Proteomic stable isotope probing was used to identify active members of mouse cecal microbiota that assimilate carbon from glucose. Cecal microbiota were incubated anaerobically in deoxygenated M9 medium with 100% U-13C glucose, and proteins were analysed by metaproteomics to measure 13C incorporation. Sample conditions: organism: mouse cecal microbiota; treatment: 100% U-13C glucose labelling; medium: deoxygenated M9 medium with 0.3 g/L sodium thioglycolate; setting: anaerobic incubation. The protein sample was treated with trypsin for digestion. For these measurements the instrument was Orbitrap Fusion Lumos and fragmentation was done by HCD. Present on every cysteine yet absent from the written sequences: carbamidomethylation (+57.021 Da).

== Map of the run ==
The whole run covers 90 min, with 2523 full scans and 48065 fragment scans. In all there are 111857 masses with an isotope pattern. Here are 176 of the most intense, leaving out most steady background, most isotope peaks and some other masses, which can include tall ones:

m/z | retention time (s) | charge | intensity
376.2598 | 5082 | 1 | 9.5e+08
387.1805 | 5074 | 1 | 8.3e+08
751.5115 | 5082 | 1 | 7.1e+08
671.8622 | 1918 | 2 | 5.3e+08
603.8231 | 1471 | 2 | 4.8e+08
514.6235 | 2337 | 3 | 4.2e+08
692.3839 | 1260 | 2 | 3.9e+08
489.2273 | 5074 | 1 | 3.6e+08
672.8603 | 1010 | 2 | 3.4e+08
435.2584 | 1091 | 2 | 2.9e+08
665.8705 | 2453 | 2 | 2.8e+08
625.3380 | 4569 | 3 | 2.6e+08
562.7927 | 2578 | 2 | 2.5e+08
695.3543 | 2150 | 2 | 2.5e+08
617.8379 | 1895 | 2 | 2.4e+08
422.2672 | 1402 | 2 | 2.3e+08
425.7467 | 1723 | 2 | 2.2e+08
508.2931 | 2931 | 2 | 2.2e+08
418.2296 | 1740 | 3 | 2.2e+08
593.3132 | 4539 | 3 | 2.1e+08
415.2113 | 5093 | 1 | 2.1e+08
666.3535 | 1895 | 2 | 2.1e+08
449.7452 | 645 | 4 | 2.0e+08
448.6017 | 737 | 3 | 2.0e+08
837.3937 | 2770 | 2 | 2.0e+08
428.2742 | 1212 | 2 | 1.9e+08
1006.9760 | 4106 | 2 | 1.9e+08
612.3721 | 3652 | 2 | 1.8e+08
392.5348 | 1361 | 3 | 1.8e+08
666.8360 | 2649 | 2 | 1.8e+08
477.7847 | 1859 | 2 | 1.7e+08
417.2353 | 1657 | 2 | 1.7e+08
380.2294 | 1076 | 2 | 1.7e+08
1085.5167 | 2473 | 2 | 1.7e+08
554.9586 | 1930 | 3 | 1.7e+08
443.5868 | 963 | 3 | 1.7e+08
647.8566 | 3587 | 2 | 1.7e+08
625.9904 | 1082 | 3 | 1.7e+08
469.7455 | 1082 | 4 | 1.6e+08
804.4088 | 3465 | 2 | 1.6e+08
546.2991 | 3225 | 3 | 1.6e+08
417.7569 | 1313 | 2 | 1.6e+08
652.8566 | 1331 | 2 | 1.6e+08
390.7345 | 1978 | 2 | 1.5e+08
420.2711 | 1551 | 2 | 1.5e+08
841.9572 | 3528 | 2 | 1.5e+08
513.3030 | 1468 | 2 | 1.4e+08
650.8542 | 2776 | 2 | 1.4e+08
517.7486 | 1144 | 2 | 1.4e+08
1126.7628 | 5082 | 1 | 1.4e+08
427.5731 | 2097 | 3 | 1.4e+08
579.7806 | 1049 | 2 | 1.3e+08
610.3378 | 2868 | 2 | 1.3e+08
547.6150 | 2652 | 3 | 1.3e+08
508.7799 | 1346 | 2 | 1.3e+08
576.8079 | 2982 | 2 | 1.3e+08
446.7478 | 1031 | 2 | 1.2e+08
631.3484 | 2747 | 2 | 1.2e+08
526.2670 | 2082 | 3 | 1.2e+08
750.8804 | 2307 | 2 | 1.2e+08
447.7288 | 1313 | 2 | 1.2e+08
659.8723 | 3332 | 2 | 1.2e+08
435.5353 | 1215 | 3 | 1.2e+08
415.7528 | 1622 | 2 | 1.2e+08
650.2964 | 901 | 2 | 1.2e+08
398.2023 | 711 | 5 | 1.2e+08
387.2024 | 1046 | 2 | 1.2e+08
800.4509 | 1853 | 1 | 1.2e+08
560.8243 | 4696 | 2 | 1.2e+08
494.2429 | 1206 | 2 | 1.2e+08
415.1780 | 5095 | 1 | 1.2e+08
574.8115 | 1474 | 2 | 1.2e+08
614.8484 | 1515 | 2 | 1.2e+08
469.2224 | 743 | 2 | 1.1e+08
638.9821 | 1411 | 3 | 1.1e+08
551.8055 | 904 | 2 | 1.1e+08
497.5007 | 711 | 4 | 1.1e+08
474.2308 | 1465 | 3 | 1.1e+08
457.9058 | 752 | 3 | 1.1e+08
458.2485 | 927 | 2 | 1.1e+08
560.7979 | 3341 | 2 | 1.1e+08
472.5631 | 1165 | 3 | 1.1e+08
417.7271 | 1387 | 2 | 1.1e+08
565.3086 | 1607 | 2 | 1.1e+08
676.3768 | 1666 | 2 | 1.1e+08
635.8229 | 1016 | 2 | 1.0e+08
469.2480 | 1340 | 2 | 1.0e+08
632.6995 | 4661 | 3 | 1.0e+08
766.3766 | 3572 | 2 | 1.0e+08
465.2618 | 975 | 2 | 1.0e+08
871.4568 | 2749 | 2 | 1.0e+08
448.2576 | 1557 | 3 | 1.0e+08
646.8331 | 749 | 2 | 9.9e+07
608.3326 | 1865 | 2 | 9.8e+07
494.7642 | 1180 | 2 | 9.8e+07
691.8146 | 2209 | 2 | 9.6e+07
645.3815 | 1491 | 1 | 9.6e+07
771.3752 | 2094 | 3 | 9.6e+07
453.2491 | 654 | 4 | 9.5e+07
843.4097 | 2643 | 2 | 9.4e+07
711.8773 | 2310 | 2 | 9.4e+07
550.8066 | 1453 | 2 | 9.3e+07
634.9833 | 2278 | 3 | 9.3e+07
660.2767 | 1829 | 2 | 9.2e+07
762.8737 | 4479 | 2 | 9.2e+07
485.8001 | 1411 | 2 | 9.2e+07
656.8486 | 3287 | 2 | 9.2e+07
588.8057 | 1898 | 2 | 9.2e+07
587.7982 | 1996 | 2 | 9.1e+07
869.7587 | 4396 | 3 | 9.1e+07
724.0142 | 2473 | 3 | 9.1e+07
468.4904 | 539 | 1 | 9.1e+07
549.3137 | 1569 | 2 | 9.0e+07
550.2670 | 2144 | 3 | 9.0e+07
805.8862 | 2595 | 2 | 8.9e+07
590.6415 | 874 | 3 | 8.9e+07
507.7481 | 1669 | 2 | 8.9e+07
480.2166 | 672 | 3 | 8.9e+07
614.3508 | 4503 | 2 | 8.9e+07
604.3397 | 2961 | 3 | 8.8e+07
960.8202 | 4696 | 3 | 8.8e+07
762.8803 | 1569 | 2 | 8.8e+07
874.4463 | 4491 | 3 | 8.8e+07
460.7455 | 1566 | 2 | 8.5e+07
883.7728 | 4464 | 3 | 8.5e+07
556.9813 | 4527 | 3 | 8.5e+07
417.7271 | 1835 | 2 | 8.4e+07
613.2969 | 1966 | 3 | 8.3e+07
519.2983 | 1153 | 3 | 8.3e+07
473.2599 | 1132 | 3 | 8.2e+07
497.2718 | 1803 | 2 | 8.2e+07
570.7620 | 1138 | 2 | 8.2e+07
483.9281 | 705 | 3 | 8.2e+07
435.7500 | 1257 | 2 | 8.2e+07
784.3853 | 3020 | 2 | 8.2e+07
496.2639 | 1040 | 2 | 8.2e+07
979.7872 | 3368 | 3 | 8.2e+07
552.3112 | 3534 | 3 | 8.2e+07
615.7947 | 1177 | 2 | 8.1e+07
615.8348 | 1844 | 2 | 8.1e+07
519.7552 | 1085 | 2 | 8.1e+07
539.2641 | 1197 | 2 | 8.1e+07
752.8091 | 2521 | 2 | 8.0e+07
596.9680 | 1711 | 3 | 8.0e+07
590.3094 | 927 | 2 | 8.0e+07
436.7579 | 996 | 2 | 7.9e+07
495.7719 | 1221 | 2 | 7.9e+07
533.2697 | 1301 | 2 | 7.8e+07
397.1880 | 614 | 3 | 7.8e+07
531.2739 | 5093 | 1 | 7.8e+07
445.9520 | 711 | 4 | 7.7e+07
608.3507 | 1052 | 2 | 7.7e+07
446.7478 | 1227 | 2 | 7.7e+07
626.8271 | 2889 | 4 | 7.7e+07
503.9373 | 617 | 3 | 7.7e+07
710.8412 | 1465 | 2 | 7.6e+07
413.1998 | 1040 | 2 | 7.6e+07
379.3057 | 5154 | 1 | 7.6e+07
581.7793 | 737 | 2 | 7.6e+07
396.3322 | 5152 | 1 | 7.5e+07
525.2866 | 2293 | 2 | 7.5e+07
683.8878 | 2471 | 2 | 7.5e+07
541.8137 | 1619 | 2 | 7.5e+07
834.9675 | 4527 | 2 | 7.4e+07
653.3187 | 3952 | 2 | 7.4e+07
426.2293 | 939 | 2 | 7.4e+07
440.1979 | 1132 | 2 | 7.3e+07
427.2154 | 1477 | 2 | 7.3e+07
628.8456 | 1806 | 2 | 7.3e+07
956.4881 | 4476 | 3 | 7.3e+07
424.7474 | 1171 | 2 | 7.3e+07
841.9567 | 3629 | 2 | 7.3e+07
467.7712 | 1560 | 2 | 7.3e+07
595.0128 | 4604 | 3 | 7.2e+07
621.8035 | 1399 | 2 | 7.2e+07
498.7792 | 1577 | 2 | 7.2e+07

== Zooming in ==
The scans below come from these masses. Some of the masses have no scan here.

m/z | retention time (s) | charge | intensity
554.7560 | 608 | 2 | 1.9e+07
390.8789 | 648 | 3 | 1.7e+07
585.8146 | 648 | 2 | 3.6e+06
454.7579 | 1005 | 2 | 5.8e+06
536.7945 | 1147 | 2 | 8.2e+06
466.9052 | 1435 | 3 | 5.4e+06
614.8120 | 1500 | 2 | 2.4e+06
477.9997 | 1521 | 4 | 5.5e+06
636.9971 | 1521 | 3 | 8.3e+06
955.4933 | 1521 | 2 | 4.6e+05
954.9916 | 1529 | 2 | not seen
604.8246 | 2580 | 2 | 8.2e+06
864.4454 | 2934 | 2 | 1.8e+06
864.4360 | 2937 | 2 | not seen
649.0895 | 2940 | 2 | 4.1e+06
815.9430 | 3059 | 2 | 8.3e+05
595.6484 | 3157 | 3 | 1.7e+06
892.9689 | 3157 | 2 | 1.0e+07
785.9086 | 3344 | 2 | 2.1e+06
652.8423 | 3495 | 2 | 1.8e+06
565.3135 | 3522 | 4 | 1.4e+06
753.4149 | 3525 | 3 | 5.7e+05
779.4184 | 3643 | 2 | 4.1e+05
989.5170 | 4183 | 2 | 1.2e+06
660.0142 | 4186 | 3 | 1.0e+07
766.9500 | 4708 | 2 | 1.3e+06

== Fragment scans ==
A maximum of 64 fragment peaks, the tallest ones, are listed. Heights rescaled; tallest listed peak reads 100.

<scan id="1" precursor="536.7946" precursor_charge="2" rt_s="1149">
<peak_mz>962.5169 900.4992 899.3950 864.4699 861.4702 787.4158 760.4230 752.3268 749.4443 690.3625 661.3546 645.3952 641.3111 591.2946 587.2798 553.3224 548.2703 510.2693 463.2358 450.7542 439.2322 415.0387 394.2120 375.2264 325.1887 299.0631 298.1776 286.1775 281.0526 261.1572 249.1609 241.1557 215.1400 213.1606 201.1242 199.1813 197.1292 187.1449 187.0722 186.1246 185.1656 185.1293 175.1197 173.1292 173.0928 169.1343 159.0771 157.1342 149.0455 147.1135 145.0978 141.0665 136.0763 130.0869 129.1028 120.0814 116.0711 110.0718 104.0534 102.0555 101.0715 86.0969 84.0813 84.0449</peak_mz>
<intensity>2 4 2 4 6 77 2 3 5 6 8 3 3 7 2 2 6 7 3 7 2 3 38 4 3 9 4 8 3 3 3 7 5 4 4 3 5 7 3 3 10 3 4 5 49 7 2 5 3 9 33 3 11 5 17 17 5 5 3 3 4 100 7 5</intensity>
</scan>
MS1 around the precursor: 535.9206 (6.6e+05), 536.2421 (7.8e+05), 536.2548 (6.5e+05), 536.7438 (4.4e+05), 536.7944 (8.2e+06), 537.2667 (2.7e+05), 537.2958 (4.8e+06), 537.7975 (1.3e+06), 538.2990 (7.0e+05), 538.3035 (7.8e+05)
Candidate: TAIPVQNAMK
Confidence in the match: firm
Could also be: none
Peak annotations:
| m/z | ion |
|---|---|
| 84.04 | Imm-Q-NH3 |
| 84.08 | Imm-K-NH3 |
| 86.10 | Imm-L/I |
| 101.07 | Imm-Q |
| 104.05 | Imm-M |
| 129.10 | y1-H2O |
| 130.09 | y1-NH3 |
| 145.10 | a2 |
| 147.11 | y1 |
| 157.13 | int. AI-CO |
| 169.13 | int. PV-CO |
| 173.09 | b2 |
| 185.13 | int. AI |
| 197.13 | int. PV |
| 286.18 | b3 |
| 325.19 | int. PVQ |
| 394.21 | y7++ |
| 439.23 | int. PVQN |
| 450.75 | y8++ |
| 463.24 | y4 |
| 510.27 | int. PVQNA |
| 591.29 | y5 |
| 641.31 | int. PVQNAM |
| 690.36 | y6 |
| 787.42 | y7 |
| 900.50 | y8 |

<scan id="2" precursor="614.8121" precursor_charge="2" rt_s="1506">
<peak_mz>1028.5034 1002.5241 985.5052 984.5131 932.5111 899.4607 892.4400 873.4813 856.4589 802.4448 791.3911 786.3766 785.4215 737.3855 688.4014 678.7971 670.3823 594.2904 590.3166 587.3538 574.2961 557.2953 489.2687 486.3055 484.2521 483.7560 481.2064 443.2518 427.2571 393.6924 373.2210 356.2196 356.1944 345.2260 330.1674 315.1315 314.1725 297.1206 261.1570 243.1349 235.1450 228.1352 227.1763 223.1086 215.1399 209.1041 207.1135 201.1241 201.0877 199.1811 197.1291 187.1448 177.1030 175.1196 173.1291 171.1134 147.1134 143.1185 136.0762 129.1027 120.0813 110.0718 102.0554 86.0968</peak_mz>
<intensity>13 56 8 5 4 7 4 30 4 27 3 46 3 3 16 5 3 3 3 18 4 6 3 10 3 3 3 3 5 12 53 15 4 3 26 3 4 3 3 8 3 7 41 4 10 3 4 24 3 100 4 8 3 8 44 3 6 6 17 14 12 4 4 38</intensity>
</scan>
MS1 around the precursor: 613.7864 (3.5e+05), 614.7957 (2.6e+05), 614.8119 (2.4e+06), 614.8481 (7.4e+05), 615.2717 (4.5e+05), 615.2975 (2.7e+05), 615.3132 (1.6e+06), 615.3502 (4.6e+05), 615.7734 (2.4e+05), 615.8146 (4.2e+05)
Candidate: TVELPN[Deamidated]NDAVR
Confidence in the match: good
Could also be: none
Peak annotations:
| m/z | ion |
|---|---|
| 86.10 | Imm-L/I |
| 102.06 | Imm-E |
| 173.13 | a2 |
| 175.12 | y1 |
| 201.12 | b2 |
| 330.17 | b3 |
| 345.23 | y3 |
| 393.69 | y7++ |
| 443.25 | b4 |
| 574.30 | y5 |
| 786.38 | y7 |
| 899.46 | y8 |
| 1028.50 | y9 |

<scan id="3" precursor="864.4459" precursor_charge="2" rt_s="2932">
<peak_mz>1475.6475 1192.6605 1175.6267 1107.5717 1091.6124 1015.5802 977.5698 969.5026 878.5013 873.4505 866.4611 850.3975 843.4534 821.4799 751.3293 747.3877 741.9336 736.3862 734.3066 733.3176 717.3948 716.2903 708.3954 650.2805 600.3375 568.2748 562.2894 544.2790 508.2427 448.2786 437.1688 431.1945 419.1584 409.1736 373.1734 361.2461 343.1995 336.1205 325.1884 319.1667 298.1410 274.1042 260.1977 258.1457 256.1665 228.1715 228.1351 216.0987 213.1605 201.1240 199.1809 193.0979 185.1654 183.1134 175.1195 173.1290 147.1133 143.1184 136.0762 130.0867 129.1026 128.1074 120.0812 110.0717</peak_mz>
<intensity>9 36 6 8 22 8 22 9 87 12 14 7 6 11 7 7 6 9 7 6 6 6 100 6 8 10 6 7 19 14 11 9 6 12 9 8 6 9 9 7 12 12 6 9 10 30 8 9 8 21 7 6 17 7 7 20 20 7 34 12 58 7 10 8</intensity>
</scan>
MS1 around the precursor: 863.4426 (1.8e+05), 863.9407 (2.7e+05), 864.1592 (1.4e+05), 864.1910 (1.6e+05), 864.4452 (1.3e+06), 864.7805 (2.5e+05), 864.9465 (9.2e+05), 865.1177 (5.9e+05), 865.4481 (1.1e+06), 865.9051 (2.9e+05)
Candidate: VTDGYTNVGLPYSTIK
Confidence in the match: firm
Could also be: none
Peak annotations:
| m/z | ion |
|---|---|
| 129.10 | y1-H2O |
| 130.09 | y1-NH3 |
| 136.08 | Imm-Y |
| 147.11 | y1 |
| 173.13 | a2 |
| 183.11 | b2-H2O |
| 201.12 | b2 |
| 216.10 | int. TN |
| 260.20 | y2 |
| 274.10 | int. TDG |
| 298.14 | b3-H2O |
| 336.12 | int. DGY |
| 361.25 | y3 |
| 373.17 | b4 |
| 437.17 | int. TDGY |
| 448.28 | y4 |
| 562.29 | int. PYSTI |
| 708.40 | y6 |
| 733.32 | b7-H2O |
| 734.31 | b7-NH3 |
| 751.33 | b7 |
| 821.48 | y7 |
| 850.40 | b8 |
| 878.50 | y8 |
| 977.57 | y9 |
| 1091.61 | y10 |
| 1175.63 | y11-NH3 |
| 1192.66 | y11 |

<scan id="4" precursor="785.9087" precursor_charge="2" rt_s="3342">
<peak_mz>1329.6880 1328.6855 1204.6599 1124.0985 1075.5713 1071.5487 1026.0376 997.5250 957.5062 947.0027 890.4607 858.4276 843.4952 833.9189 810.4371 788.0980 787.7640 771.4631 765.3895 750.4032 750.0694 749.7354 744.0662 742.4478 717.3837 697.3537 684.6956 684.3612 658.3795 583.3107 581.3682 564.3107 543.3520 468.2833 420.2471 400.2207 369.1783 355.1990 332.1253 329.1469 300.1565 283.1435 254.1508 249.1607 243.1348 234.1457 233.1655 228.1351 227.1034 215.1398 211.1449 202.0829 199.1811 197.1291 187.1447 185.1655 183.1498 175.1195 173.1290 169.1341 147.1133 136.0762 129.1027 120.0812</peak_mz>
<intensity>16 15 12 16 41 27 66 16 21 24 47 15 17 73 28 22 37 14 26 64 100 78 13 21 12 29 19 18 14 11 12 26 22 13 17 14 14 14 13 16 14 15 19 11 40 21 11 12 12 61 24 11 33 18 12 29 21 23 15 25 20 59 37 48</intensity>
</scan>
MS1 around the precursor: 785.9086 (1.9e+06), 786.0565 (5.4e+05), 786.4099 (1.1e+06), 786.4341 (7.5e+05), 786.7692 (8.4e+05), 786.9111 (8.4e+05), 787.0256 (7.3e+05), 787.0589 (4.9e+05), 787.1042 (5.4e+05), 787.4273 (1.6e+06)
Candidate: IEGSLNFINYSVSK
Confidence in the match: firm
Could also be: none
Peak annotations:
| m/z | ion |
|---|---|
| 120.08 | Imm-F |
| 129.10 | y1-H2O |
| 136.08 | Imm-Y |
| 147.11 | y1 |
| 215.14 | a2 |
| 234.15 | y2 |
| 243.13 | b2 |
| 300.16 | b3 |
| 369.18 | b4-H2O |
| 420.25 | y4 |
| 583.31 | y5 |
| 697.35 | y6 |
| 810.44 | y7 |
| 957.51 | y8 |
| 1071.55 | y9 |
| 1328.69 | y12 |
| 1329.69 | y12 isotope |

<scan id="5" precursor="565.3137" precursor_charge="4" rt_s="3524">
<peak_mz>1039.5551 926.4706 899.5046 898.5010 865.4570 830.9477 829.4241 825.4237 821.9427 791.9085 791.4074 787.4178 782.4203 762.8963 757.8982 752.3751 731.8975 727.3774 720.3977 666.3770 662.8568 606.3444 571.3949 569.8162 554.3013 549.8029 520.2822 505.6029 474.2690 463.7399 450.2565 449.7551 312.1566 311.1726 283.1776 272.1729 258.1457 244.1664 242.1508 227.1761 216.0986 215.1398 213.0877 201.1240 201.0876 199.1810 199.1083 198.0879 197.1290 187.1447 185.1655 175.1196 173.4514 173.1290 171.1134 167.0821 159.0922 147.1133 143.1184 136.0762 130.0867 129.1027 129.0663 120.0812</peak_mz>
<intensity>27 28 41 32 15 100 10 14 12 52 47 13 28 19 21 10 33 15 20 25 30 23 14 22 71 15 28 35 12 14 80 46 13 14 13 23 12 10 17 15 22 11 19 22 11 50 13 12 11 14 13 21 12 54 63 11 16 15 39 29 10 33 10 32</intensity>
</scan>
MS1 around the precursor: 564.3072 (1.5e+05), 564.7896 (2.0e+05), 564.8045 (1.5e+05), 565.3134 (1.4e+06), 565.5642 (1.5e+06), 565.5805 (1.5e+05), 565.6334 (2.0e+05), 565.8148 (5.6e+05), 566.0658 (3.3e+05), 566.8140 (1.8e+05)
Candidate: GASIGLVPTMGALHAGHISLVEK
Confidence in the match: good
Could also be: none
Peak annotations:
| m/z | ion |
|---|---|
| 129.07 | b2 |
| 129.10 | y1-H2O |
| 130.09 | y1-NH3 |
| 147.11 | y1 |
| 198.09 | b3-H2O |
| 216.10 | b3 |
| 258.15 | y2-H2O |
| 311.17 | b4-H2O |
| 554.30 | y16+++ |
| 666.38 | y13++ |
| 731.90 | y14++ |
| 782.42 | y15++ |
| 821.94 | y16-H2O++ |
| 830.95 | y16++ |
Likely also present: LGAEWVLTADHDVIR, 3+, precursor 565.63. Ions: b2 171.11, y1 175.12, b3 242.15, y7 825.42, y8 926.47, y9 1039.56

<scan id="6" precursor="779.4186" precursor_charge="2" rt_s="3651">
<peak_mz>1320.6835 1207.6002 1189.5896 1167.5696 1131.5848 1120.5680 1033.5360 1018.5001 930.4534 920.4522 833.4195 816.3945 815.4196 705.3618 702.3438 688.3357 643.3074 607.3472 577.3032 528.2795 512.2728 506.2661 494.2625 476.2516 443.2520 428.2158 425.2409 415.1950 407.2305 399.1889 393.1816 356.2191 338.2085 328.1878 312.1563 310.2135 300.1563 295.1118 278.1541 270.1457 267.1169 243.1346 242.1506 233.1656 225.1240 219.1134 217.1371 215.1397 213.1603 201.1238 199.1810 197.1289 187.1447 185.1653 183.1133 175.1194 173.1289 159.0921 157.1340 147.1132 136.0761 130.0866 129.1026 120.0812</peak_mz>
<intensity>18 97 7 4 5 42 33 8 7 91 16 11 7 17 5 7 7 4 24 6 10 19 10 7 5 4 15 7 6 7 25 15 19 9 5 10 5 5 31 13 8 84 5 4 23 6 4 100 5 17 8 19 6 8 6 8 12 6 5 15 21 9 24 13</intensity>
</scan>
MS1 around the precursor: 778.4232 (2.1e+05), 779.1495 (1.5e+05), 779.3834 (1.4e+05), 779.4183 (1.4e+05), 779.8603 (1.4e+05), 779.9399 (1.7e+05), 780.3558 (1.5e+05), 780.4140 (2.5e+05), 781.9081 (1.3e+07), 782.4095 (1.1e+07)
Candidate: IVDVLAEQADMVVR
Confidence in the match: good
Could also be: none
Peak annotations:
| m/z | ion |
|---|---|
| 175.12 | y1 |
| 185.17 | a2 |
| 213.16 | b2 |
| 328.19 | b3 |
| 1018.50 | y9 |
| 1131.58 | y10 |
| 1167.57 | b11-H2O |

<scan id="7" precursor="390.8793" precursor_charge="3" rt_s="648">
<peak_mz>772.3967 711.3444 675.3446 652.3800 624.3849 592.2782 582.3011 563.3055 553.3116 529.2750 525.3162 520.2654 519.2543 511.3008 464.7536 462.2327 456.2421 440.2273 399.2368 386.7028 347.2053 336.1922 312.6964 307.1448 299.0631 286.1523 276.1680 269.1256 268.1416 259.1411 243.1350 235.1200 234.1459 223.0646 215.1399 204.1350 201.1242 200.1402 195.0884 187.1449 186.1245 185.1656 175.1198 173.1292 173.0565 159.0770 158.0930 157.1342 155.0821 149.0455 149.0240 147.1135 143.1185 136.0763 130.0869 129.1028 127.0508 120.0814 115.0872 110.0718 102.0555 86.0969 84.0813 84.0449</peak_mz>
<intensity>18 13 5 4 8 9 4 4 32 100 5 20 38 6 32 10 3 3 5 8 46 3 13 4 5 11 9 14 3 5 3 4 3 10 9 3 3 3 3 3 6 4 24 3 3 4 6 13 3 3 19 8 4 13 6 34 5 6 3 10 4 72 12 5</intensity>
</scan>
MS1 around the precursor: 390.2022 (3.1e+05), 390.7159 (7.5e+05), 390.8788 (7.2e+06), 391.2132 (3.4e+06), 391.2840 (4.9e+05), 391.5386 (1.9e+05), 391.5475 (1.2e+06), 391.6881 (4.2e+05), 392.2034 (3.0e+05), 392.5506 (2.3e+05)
Candidate: IERPGVGDATR
Confidence in the match: firm
Could also be: none
Peak annotations:
| m/z | ion |
|---|---|
| 84.04 | Imm-E-H2O |
| 86.10 | Imm-L/I |
| 102.06 | Imm-E |
| 155.08 | int. PG |
| 158.09 | y1-NH3 |
| 173.06 | int. GD |
| 175.12 | y1 |
| 215.14 | a2 |
| 243.14 | b2 |
| 259.14 | y2-NH3 |
| 268.14 | int. ER-H2O |
| 276.17 | y2 |
| 286.15 | int. ER |
| 347.21 | y3 |
| 386.70 | y8++ |
| 399.24 | b3 |
| 440.23 | int. ERPG |
| 456.24 | y9-NH3++ |
| 462.23 | y4 |
| 464.75 | y9++ |
| 519.25 | y5 |
| 520.27 | y10-H2O++ |
| 525.32 | a5 |
| 529.28 | y10++ |
| 553.31 | b5 |
| 624.38 | a6 |
| 652.38 | b6 |
| 675.34 | y7 |
| 772.40 | y8 |

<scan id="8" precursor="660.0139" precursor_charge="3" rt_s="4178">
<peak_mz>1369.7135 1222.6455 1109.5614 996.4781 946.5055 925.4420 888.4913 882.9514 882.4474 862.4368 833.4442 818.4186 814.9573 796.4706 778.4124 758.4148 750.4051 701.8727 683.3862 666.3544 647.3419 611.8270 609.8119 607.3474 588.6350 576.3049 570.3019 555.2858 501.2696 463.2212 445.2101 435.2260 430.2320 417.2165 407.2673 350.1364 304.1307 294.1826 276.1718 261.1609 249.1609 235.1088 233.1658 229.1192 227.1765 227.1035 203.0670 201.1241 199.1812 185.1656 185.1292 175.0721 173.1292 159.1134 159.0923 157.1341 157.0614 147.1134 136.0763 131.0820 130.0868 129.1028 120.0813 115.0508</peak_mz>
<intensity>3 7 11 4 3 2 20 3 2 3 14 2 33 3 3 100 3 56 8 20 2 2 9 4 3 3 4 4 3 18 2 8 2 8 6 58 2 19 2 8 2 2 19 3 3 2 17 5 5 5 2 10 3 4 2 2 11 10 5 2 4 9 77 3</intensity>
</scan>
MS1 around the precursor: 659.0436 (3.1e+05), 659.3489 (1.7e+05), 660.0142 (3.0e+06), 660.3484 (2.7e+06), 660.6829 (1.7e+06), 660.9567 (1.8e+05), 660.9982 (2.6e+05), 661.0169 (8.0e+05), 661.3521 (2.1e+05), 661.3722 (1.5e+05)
Candidate: SDFIIAINRDPEAEIFK
Confidence in the match: firm
Could also be: none
Peak annotations:
| m/z | ion |
|---|---|
| 120.08 | Imm-F |
| 129.10 | y1-H2O |
| 130.09 | y1-NH3 |
| 147.11 | y1 |
| 157.13 | int. IA-CO |
| 175.07 | a2 |
| 185.13 | int. IA |
| 199.18 | int. II-CO |
| 203.07 | b2 |
| 227.10 | int. PE |
| 227.18 | int. II |
| 233.17 | int. FI-CO |
| 261.16 | int. FI |
| 276.17 | y2-H2O |
| 294.18 | y2 |
| 350.14 | b3 |
| 407.27 | y3 |
| 435.23 | a4 |
| 445.21 | b4-H2O |
| 463.22 | b4 |
| 576.30 | b5 |
| 607.35 | y5 |
| 609.81 | y10++ |
| 647.34 | b6 |
| 666.35 | y11++ |
| 701.87 | y12++ |
| 758.41 | y13++ |
| 814.96 | y14++ |
| 833.44 | y7 |
| 888.49 | y15++ |

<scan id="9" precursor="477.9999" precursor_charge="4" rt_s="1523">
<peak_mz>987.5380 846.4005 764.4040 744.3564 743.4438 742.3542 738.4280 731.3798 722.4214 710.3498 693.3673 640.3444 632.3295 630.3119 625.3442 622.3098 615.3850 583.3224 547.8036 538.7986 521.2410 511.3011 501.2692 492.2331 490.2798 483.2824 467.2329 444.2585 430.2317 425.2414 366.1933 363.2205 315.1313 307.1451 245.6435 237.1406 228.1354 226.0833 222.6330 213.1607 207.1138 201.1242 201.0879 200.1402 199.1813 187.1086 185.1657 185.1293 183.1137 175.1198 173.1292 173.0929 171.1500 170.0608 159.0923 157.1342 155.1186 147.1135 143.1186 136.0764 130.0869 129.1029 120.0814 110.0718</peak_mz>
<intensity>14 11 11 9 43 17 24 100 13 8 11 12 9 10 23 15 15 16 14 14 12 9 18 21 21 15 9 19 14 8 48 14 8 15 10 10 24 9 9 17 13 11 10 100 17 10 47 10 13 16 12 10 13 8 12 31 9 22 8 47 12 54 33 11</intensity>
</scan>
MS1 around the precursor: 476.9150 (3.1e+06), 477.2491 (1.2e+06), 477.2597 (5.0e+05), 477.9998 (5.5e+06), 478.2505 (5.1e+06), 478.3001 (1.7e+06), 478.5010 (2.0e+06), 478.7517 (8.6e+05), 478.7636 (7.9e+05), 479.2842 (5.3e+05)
Candidate: AKETAENAENLLNHNLK
Confidence in the match: firm
Could also be: none
Peak annotations:
| m/z | ion |
|---|---|
| 110.07 | Imm-H |
| 129.10 | y1-H2O |
| 130.09 | y1-NH3 |
| 147.11 | y1 |
| 183.11 | b2-NH3 |
| 200.14 | b2 |
| 307.15 | b6-NH3++ |
| 315.13 | int. AEN |
| 430.23 | b4 |
| 483.28 | y8++ |
| 501.27 | b5 |
| 511.30 | y4 |
| 538.80 | y9-H2O++ |
| 547.80 | y9++ |
| 583.32 | y10++ |
| 625.34 | y5 |
| 630.31 | b6 |
| 640.34 | y11++ |
| 731.38 | y13-H2O++ |
| 738.43 | y6 |
| 744.36 | b7 |

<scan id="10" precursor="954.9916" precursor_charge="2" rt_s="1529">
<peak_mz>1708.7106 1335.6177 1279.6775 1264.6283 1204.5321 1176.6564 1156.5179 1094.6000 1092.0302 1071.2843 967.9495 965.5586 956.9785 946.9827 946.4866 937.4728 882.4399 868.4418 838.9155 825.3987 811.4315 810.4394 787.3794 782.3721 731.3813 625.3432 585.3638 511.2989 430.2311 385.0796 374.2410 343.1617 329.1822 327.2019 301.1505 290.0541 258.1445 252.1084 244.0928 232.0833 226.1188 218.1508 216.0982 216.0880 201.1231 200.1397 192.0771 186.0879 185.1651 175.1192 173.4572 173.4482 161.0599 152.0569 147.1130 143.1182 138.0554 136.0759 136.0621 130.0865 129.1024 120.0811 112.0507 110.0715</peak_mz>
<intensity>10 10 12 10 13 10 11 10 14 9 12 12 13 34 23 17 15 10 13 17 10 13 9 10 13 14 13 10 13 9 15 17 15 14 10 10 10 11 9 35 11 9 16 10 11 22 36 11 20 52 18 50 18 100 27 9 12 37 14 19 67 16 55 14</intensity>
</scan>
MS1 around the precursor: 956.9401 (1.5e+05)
Same neutral mass as scan 9, at another charge and at about the same time. The peaks in common include scan 9's b2, b4, y1, y4 and y5.
Candidate: AKETAENAENLLNHNLK
Confidence in the match: firm
Could also be: none
Peak annotations:
| m/z | ion |
|---|---|
| 110.07 | Imm-H |
| 129.10 | y1-H2O |
| 130.09 | y1-NH3 |
| 147.11 | y1 |
| 200.14 | b2 |
| 329.18 | b3 |
| 374.24 | y3 |
| 430.23 | b4 |
| 511.30 | y4 |
| 625.34 | y5 |
| 731.38 | y13-H2O++ |
| 825.40 | b15++ |
| 946.49 | parent-NH3++ |
| 946.98 | parent-NH3++ isotope |
| 965.56 | y8 |
| 1094.60 | y9 |
| 1279.68 | y11 |

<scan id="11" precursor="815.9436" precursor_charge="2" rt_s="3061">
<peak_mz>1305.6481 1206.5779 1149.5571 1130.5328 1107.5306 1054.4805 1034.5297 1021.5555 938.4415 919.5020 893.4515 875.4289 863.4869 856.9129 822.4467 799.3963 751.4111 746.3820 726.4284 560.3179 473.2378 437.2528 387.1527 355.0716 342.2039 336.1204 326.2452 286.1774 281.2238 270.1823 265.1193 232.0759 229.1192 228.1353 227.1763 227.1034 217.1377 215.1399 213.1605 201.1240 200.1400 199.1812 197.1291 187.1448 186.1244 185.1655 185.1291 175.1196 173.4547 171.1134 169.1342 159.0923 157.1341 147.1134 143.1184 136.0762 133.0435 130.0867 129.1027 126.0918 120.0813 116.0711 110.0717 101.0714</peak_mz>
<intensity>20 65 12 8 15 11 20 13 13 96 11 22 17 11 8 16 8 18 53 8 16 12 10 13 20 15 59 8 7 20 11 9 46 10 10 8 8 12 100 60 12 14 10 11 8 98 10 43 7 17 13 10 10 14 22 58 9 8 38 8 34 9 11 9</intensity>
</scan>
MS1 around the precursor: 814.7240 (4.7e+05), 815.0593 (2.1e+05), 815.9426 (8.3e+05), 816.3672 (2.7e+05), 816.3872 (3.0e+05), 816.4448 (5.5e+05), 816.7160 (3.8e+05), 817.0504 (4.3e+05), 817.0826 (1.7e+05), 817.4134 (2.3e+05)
Candidate: no confident match

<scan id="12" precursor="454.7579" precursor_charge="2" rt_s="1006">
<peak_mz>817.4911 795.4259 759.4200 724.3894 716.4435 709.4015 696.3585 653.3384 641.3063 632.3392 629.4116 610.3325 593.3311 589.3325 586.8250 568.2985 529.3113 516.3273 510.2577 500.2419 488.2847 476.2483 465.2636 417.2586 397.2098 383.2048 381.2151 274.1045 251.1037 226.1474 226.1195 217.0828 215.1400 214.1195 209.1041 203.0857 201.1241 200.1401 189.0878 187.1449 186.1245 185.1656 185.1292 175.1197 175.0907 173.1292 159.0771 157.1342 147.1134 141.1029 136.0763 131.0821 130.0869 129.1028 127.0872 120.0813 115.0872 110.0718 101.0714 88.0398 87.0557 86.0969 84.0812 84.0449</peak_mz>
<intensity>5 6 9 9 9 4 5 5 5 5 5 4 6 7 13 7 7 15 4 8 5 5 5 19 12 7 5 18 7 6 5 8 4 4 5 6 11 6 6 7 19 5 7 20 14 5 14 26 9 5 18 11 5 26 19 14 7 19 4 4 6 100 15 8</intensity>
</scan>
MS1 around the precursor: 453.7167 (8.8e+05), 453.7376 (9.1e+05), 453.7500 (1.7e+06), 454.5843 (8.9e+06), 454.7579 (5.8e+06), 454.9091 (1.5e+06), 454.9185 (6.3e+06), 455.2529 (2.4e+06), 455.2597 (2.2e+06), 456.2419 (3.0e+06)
Candidate: IATIEYAK
Confidence in the match: fair
Could also be: none
Peak annotations:
| m/z | ion |
|---|---|
| 84.04 | Imm-E-H2O |
| 84.08 | Imm-K-NH3 |
| 86.10 | Imm-L/I |
| 129.10 | y1-H2O |
| 130.09 | y1-NH3 |
| 136.08 | Imm-Y |
| 147.11 | y1 |
| 157.13 | a2 |
| 185.13 | b2 |
| 200.14 | y2-H2O |
| 201.12 | y2-NH3 |
| 381.22 | y3 |
| 510.26 | y4 |
| 724.39 | y6 |
| 795.43 | y7 |

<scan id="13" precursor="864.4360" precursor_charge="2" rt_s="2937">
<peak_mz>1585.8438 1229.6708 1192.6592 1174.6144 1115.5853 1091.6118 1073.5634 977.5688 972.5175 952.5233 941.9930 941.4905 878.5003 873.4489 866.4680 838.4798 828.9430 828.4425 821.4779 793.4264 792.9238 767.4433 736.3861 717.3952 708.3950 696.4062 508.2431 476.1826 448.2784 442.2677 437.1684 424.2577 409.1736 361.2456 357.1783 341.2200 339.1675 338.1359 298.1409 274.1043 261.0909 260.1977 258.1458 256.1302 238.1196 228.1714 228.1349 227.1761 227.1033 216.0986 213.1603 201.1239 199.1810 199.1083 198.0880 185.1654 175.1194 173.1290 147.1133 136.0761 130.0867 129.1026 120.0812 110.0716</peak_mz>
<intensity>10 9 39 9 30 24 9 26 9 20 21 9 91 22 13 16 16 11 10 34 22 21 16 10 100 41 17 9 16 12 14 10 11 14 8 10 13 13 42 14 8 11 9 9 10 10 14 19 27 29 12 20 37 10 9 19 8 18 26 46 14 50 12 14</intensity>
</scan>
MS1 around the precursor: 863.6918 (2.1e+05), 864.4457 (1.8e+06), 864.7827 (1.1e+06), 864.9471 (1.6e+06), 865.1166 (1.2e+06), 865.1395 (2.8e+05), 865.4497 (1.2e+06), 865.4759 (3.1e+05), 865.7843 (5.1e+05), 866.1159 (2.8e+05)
Same precursor as scan 3 and at about the same time. The peaks in common include scan 3's y3, y4, y6, y7, y8, y9, y10 and y11.
Candidate: VTDGYTNVGLPYSTIK
Confidence in the match: good
Could also be: none
Peak annotations:
| m/z | ion |
|---|---|
| 129.10 | y1-H2O |
| 130.09 | y1-NH3 |
| 136.08 | Imm-Y |
| 147.11 | y1 |
| 173.13 | a2 |
| 201.12 | b2 |
| 260.20 | y2 |
| 274.10 | int. TDG |
| 298.14 | b3-H2O |
| 361.25 | y3 |
| 437.17 | int. TDGY |
| 448.28 | y4 |
| 708.40 | y6 |
| 821.48 | y7 |
| 878.50 | y8 |
| 977.57 | y9 |
| 1091.61 | y10 |
| 1192.66 | y11 |

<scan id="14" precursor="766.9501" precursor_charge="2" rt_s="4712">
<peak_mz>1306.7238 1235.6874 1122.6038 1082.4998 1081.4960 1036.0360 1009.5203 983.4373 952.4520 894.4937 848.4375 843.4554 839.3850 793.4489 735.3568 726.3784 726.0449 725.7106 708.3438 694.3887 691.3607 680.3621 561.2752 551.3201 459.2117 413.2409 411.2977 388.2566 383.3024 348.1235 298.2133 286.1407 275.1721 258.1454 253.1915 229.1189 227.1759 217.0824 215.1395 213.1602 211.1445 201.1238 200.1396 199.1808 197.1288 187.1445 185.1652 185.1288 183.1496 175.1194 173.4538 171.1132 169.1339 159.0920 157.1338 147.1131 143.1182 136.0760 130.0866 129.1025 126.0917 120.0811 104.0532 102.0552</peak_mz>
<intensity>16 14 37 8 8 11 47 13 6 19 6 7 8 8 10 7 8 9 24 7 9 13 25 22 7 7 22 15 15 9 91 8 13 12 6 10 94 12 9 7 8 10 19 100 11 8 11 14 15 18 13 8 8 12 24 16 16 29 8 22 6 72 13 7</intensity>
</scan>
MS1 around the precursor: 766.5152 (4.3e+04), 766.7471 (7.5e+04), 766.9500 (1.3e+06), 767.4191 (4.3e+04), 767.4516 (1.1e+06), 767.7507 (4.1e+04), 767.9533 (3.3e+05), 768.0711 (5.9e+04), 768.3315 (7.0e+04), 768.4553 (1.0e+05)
Candidate: LLALLDTLEYLQK
Confidence in the match: firm
Could also be: none
Peak annotations:
| m/z | ion |
|---|---|
| 102.06 | Imm-E |
| 129.10 | y1-H2O |
| 130.09 | y1-NH3 |
| 136.08 | Imm-Y |
| 147.11 | y1 |
| 157.13 | int. LA-CO |
| 185.13 | int. LA |
| 187.14 | int. TL-CO |
| 197.13 | int. TL-H2O |
| 199.18 | a2 |
| 201.12 | int. LD-CO |
| 215.14 | int. TL |
| 217.08 | int. DT |
| 227.18 | b2 |
| 229.12 | int. LD |
| 258.15 | y2-NH3 |
| 275.17 | y2 |
| 298.21 | b3 |
| 383.30 | a4 |
| 388.26 | y3 |
| 411.30 | b4 |
| 413.24 | int. ALLD |
| 459.21 | int. DTLE |
| 551.32 | y4 |
| 680.36 | y5 |
| 793.45 | y6 |
| 894.49 | y7 |
| 1009.52 | y8 |
| 1122.60 | y9 |
| 1235.69 | y10 |
| 1306.72 | y11 |

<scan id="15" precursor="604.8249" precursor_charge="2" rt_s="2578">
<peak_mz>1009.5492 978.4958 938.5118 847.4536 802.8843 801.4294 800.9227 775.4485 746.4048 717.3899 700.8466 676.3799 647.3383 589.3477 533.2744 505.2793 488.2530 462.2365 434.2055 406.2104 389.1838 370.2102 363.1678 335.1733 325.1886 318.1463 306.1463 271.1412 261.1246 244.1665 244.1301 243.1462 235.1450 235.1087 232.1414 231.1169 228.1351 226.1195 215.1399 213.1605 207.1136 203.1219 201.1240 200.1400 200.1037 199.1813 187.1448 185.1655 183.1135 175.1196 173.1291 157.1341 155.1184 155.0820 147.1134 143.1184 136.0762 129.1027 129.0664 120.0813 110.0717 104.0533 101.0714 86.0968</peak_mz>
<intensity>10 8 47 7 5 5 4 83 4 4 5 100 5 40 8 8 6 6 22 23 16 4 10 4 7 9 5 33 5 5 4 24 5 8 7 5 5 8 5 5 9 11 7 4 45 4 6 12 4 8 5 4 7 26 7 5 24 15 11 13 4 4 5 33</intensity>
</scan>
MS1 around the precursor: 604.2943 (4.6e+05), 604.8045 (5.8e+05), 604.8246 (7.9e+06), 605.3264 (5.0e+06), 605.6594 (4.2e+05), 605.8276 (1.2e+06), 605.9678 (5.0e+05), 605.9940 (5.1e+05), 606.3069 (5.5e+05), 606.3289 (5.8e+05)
Candidate: AGAAYVSPFLGR
Confidence in the match: firm
Could also be: none
Peak annotations:
| m/z | ion |
|---|---|
| 86.10 | Imm-L/I |
| 101.07 | a2 |
| 120.08 | Imm-F |
| 129.07 | b2 |
| 136.08 | Imm-Y |
| 175.12 | y1 |
| 200.10 | b3 |
| 207.11 | int. AY-CO |
| 232.14 | y2 |
| 235.11 | int. AY |
| 243.15 | a4 |
| 271.14 | b4 |
| 306.15 | int. AAY |
| 363.17 | int. GAAY |
| 406.21 | a5 |
| 434.21 | b5 |
| 505.28 | y9++ |
| 533.27 | b6 |
| 589.35 | y5 |
| 676.38 | y6 |
| 775.45 | y7 |
| 938.51 | y8 |
| 1009.55 | y9 |

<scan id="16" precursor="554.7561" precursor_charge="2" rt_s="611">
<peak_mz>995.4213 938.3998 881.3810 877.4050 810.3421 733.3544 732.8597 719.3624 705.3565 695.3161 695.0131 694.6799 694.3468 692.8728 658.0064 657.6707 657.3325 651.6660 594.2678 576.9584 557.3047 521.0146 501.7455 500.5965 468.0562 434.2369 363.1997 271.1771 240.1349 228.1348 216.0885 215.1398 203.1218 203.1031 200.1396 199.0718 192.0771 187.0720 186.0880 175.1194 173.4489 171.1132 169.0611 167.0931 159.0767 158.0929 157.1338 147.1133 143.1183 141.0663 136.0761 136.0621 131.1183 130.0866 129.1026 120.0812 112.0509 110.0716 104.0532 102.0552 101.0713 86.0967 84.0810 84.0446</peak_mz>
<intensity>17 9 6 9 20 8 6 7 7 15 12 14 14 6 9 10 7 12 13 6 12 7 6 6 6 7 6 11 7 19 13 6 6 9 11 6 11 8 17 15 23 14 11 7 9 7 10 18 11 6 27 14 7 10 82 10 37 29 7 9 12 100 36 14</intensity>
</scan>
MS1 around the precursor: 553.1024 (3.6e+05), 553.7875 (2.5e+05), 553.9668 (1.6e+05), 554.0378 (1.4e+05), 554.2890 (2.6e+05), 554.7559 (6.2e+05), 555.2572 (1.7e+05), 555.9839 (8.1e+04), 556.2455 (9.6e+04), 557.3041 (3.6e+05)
Candidate: LGGADTCATSR
Confidence in the match: firm
Could also be: none
Peak annotations:
| m/z | ion |
|---|---|
| 86.10 | Imm-L/I |
| 143.12 | a2 |
| 158.09 | y1-NH3 |
| 171.11 | b2 |
| 175.12 | y1 |
| 186.09 | int. GGA |
| 200.14 | a3 |
| 228.13 | b3 |
| 363.20 | y3 |
| 434.24 | y4 |
| 594.27 | y5 |
| 695.32 | y6 |
| 810.34 | y7 |
| 881.38 | y8 |
| 938.40 | y9 |
| 995.42 | y10 |

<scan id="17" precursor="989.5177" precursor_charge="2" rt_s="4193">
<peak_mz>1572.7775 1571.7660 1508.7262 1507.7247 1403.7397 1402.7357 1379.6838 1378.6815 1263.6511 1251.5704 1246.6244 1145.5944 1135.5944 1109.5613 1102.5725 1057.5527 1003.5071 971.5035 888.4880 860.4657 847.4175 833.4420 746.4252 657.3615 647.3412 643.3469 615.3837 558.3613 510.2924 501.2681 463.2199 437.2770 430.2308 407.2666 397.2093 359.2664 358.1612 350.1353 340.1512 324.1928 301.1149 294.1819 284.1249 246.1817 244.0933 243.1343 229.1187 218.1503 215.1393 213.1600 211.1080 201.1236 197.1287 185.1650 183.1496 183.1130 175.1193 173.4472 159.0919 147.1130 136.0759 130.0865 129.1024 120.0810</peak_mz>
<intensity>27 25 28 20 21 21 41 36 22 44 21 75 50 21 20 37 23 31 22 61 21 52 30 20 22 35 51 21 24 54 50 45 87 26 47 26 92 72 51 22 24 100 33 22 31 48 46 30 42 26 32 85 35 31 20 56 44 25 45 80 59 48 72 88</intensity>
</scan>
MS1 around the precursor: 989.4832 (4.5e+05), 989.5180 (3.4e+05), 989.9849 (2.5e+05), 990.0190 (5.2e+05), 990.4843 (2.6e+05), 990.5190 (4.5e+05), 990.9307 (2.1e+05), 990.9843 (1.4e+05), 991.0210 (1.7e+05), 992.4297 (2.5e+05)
The same neutral mass as scan 8, at another charge and at about the same time. Recurring here: scan 8's b3, b4, b6, y1, y2, y3, y7 and y15++.
Candidate: SDFIIAINRDPEAEIFK
Confidence in the match: firm
Could also be: none
Peak annotations:
| m/z | ion |
|---|---|
| 120.08 | Imm-F |
| 129.10 | y1-H2O |
| 130.09 | y1-NH3 |
| 147.11 | y1 |
| 294.18 | y2 |
| 350.14 | b3 |
| 407.27 | y3 |
| 463.22 | b4 |
| 647.34 | b6 |
| 833.44 | y7 |
| 888.49 | y15++ |
| 1145.59 | b10 |
| 1402.74 | y12 |
| 1403.74 | y12 isotope |
| 1571.77 | b14 |
| 1572.78 | b14 isotope |

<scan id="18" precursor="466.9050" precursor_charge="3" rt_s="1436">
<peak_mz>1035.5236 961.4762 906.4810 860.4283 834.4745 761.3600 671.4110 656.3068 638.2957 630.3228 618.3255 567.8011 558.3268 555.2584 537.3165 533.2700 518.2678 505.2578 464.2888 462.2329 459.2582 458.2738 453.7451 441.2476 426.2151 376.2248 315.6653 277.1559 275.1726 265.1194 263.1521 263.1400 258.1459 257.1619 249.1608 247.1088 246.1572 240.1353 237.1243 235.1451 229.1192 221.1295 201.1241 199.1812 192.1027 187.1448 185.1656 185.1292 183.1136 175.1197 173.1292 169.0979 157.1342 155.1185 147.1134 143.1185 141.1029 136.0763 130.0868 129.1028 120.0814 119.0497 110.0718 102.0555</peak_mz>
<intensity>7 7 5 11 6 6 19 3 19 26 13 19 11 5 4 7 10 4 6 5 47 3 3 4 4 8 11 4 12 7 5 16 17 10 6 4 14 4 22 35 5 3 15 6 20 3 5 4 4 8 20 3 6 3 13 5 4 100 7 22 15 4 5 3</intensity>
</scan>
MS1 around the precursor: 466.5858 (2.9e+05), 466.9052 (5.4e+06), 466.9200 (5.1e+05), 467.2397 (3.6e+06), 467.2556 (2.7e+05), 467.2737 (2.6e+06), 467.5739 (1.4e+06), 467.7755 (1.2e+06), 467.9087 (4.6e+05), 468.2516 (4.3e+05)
Candidate: YTVENFRVDQK
Confidence in the match: firm
Could also be: none
Peak annotations:
| m/z | ion |
|---|---|
| 102.06 | Imm-E |
| 120.08 | Imm-F |
| 129.10 | y1-H2O |
| 130.09 | y1-NH3 |
| 136.08 | Imm-Y |
| 147.11 | y1 |
| 237.12 | a2 |
| 247.11 | b2-H2O |
| 257.16 | y2-H2O |
| 258.15 | y2-NH3 |
| 265.12 | b2 |
| 275.17 | y2 |
| 453.75 | y7++ |
| 505.26 | b8++ |
| 518.27 | y8++ |
| 567.80 | y9++ |
| 618.33 | y10++ |
| 906.48 | y7 |
| 1035.52 | y8 |

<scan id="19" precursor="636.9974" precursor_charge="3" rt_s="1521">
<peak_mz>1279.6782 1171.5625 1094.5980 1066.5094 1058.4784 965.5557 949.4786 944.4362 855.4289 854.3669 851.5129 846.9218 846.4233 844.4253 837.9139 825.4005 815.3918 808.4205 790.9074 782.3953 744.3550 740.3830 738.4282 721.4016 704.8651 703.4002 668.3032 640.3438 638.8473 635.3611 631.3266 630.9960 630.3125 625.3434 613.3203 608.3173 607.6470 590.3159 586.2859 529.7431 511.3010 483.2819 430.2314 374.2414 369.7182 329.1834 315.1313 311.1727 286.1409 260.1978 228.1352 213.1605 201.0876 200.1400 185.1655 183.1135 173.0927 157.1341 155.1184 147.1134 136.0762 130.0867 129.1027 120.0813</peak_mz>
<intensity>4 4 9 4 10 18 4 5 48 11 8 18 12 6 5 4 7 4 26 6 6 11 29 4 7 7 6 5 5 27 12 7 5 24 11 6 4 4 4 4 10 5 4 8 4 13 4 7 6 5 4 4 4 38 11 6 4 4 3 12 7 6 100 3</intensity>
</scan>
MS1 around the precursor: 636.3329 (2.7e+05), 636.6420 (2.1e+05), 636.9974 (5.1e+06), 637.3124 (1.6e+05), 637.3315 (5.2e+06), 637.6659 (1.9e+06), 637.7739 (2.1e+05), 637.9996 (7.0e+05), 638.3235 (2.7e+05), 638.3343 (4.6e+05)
Same neutral mass as scan 9, at another charge and at about the same time. Shared peaks include that scan's b6, b7, y1, y4, y5, y6, y8++ and y11++.
Candidate: AKETAENAENLLNHNLK
Confidence in the match: firm
Could also be: none
Peak annotations:
| m/z | ion |
|---|---|
| 129.10 | y1-H2O |
| 130.09 | y1-NH3 |
| 147.11 | y1 |
| 173.09 | int. TA |
| 183.11 | b2-NH3 |
| 200.14 | b2 |
| 201.09 | int. AE |
| 228.14 | int. NL |
| 260.20 | y2 |
| 311.17 | b3-H2O |
| 315.13 | int. AEN |
| 329.18 | b3 |
| 369.72 | y6++ |
| 374.24 | y3 |
| 430.23 | b4 |
| 483.28 | y8++ |
| 511.30 | y4 |
| 529.74 | b10++ |
| 586.29 | b11++ |
| 608.32 | y5-NH3 |
| 613.32 | y16+++ |
| 625.34 | y5 |
| 630.31 | b6 |
| 631.00 | parent-H2O+++ |
| 631.33 | parent-NH3+++ |
| 640.34 | y11++ |
| 704.87 | y12++ |
| 721.40 | y6-NH3 |
| 738.43 | y6 |
| 740.38 | y13++ |
| 744.36 | b7 |
| 782.40 | y14-NH3++ |
| 790.91 | y14++ |
| 815.39 | b8 |
| 825.40 | b15++ |
| 846.42 | y15-H2O++ |
| 846.92 | y15-NH3++ |
| 851.51 | y7 |
| 855.43 | y15++ |
| 944.44 | b9 |
| 965.56 | y8 |
| 1058.48 | b10 |
| 1094.60 | y9 |
| 1171.56 | b11 |
| 1279.68 | y11 |

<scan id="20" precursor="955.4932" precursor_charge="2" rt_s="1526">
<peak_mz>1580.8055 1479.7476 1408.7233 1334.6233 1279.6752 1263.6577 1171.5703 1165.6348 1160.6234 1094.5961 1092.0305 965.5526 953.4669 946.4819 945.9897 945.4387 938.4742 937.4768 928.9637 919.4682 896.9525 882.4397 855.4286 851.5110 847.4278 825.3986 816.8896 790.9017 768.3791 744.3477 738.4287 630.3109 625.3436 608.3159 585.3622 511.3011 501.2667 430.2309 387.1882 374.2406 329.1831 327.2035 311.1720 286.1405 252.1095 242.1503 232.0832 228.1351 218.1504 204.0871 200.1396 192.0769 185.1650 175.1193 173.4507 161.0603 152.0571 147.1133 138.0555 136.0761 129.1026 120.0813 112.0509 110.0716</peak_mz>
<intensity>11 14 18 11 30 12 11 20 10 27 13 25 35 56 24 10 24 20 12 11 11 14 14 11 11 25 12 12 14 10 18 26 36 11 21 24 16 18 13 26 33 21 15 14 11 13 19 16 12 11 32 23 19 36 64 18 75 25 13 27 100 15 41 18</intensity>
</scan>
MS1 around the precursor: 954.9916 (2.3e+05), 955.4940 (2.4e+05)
Candidate: AKETAENAENLLNHNLK via the M+1 peak
Confidence in the match: firm
Could also be: none
Peak annotations:
| m/z | ion |
|---|---|
| 110.07 | Imm-H |
| 129.10 | y1-H2O |
| 147.11 | y1 |
| 200.14 | b2 |
| 228.14 | int. NL |
| 252.11 | int. NH |
| 311.17 | b3-H2O |
| 329.18 | b3 |
| 374.24 | y3 |
| 430.23 | b4 |
| 501.27 | b5 |
| 511.30 | y4 |
| 608.32 | y5-NH3 |
| 625.34 | y5 |
| 630.31 | b6 |
| 738.43 | y6 |
| 744.35 | b7 |
| 768.38 | b14++ |
| 790.90 | y14++ |
| 816.89 | b15-NH3++ |
| 825.40 | b15++ |
| 851.51 | y7 |
| 855.43 | y15++ |
| 919.47 | y16++ |
| 945.99 | parent-H2O++ |
| 946.48 | parent-NH3++ |
| 965.55 | y8 |
| 1094.60 | y9 |
| 1165.63 | y10 |
| 1171.57 | b11 |
| 1279.68 | y11 |
| 1408.72 | y12 |
| 1479.75 | y13 |
| 1580.81 | y14 |

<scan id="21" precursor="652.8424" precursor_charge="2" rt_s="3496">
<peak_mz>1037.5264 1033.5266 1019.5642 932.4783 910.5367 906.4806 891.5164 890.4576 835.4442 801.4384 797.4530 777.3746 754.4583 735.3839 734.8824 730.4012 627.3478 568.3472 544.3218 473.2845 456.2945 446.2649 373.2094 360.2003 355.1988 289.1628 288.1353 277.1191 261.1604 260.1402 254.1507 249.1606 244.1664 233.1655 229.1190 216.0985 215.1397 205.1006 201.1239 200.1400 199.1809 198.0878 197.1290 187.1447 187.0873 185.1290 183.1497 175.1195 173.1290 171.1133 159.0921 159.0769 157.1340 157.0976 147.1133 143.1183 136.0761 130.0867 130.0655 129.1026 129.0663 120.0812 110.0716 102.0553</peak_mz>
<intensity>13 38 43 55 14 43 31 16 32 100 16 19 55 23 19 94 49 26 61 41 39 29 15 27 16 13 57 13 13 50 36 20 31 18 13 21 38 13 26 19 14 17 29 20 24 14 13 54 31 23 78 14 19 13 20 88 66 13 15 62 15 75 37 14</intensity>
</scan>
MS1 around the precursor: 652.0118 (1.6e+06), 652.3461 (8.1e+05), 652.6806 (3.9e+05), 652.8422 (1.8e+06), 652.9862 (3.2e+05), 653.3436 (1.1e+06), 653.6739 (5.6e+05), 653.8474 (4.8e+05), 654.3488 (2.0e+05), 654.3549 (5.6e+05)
Candidate: GTLTMAWAIANR
Confidence in the match: firm
Could also be: none
Peak annotations:
| m/z | ion |
|---|---|
| 159.08 | b2 |
| 159.09 | Imm-W |
| 175.12 | y1 |
| 244.17 | a3 |
| 254.15 | b3-H2O |
| 289.16 | y2 |
| 355.20 | b4-H2O |
| 360.20 | y3 |
| 373.21 | b4 |
| 473.28 | y4 |
| 544.32 | y5 |
| 730.40 | y6 |
| 801.44 | y7 |
| 932.48 | y8 |
| 1033.53 | y9 |

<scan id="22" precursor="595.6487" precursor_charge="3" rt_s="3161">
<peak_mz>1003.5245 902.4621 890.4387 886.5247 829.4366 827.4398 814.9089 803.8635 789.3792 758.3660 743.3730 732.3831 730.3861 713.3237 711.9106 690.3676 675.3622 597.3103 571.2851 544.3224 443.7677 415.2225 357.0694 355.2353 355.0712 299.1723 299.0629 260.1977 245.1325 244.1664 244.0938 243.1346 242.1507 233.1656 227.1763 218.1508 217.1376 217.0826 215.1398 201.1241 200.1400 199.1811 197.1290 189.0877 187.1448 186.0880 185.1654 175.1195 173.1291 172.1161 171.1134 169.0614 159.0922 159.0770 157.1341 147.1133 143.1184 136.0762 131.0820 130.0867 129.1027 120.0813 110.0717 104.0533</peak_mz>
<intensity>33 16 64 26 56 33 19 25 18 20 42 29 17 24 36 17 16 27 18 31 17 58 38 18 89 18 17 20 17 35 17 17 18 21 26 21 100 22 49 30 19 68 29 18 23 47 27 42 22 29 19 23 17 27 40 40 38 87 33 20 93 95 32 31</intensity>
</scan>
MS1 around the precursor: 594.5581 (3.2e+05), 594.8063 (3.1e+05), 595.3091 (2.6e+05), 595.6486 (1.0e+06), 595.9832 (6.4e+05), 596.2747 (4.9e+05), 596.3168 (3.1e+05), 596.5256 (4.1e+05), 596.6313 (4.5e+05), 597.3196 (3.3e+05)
Candidate: AIGILTSGGDAPGMNAAIR
Confidence in the match: good
Could also be: none
Peak annotations:
| m/z | ion |
|---|---|
| 104.05 | Imm-M |
| 157.13 | a2 |
| 175.12 | y1 |
| 242.15 | b3 |
| 355.24 | b4 |
| 415.22 | y8++ |
| 544.32 | y5 |
| 675.36 | y6 |
| 732.38 | y7 |
| 829.44 | y8 |

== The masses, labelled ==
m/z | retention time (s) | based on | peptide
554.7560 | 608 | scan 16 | LGGADTCATSR
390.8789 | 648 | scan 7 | IERPGVGDATR
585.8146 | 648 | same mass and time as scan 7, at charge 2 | IERPGVGDATR
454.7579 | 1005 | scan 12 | IATIEYAK (uncertain)
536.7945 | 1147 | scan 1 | TAIPVQNAMK
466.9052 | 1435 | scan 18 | YTVENFRVDQK
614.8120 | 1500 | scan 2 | TVELPN[Deamidated]NDAVR
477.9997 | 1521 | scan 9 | AKETAENAENLLNHNLK
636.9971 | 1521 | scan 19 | AKETAENAENLLNHNLK
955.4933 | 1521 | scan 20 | AKETAENAENLLNHNLK via the M+1 peak
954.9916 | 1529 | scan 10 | AKETAENAENLLNHNLK
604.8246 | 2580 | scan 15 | AGAAYVSPFLGR
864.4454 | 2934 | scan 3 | VTDGYTNVGLPYSTIK
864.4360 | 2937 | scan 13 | VTDGYTNVGLPYSTIK
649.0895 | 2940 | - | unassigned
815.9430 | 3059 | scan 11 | unassigned
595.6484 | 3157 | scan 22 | AIGILTSGGDAPGMNAAIR
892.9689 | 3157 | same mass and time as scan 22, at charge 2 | AIGILTSGGDAPGMNAAIR
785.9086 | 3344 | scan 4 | IEGSLNFINYSVSK
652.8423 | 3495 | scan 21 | GTLTMAWAIANR
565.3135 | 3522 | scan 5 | GASIGLVPTMGALHAGHISLVEK
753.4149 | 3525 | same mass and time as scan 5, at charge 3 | GASIGLVPTMGALHAGHISLVEK
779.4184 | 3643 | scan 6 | IVDVLAEQADMVVR
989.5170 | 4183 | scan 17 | SDFIIAINRDPEAEIFK
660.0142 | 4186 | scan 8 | SDFIIAINRDPEAEIFK
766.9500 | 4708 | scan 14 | LLALLDTLEYLQK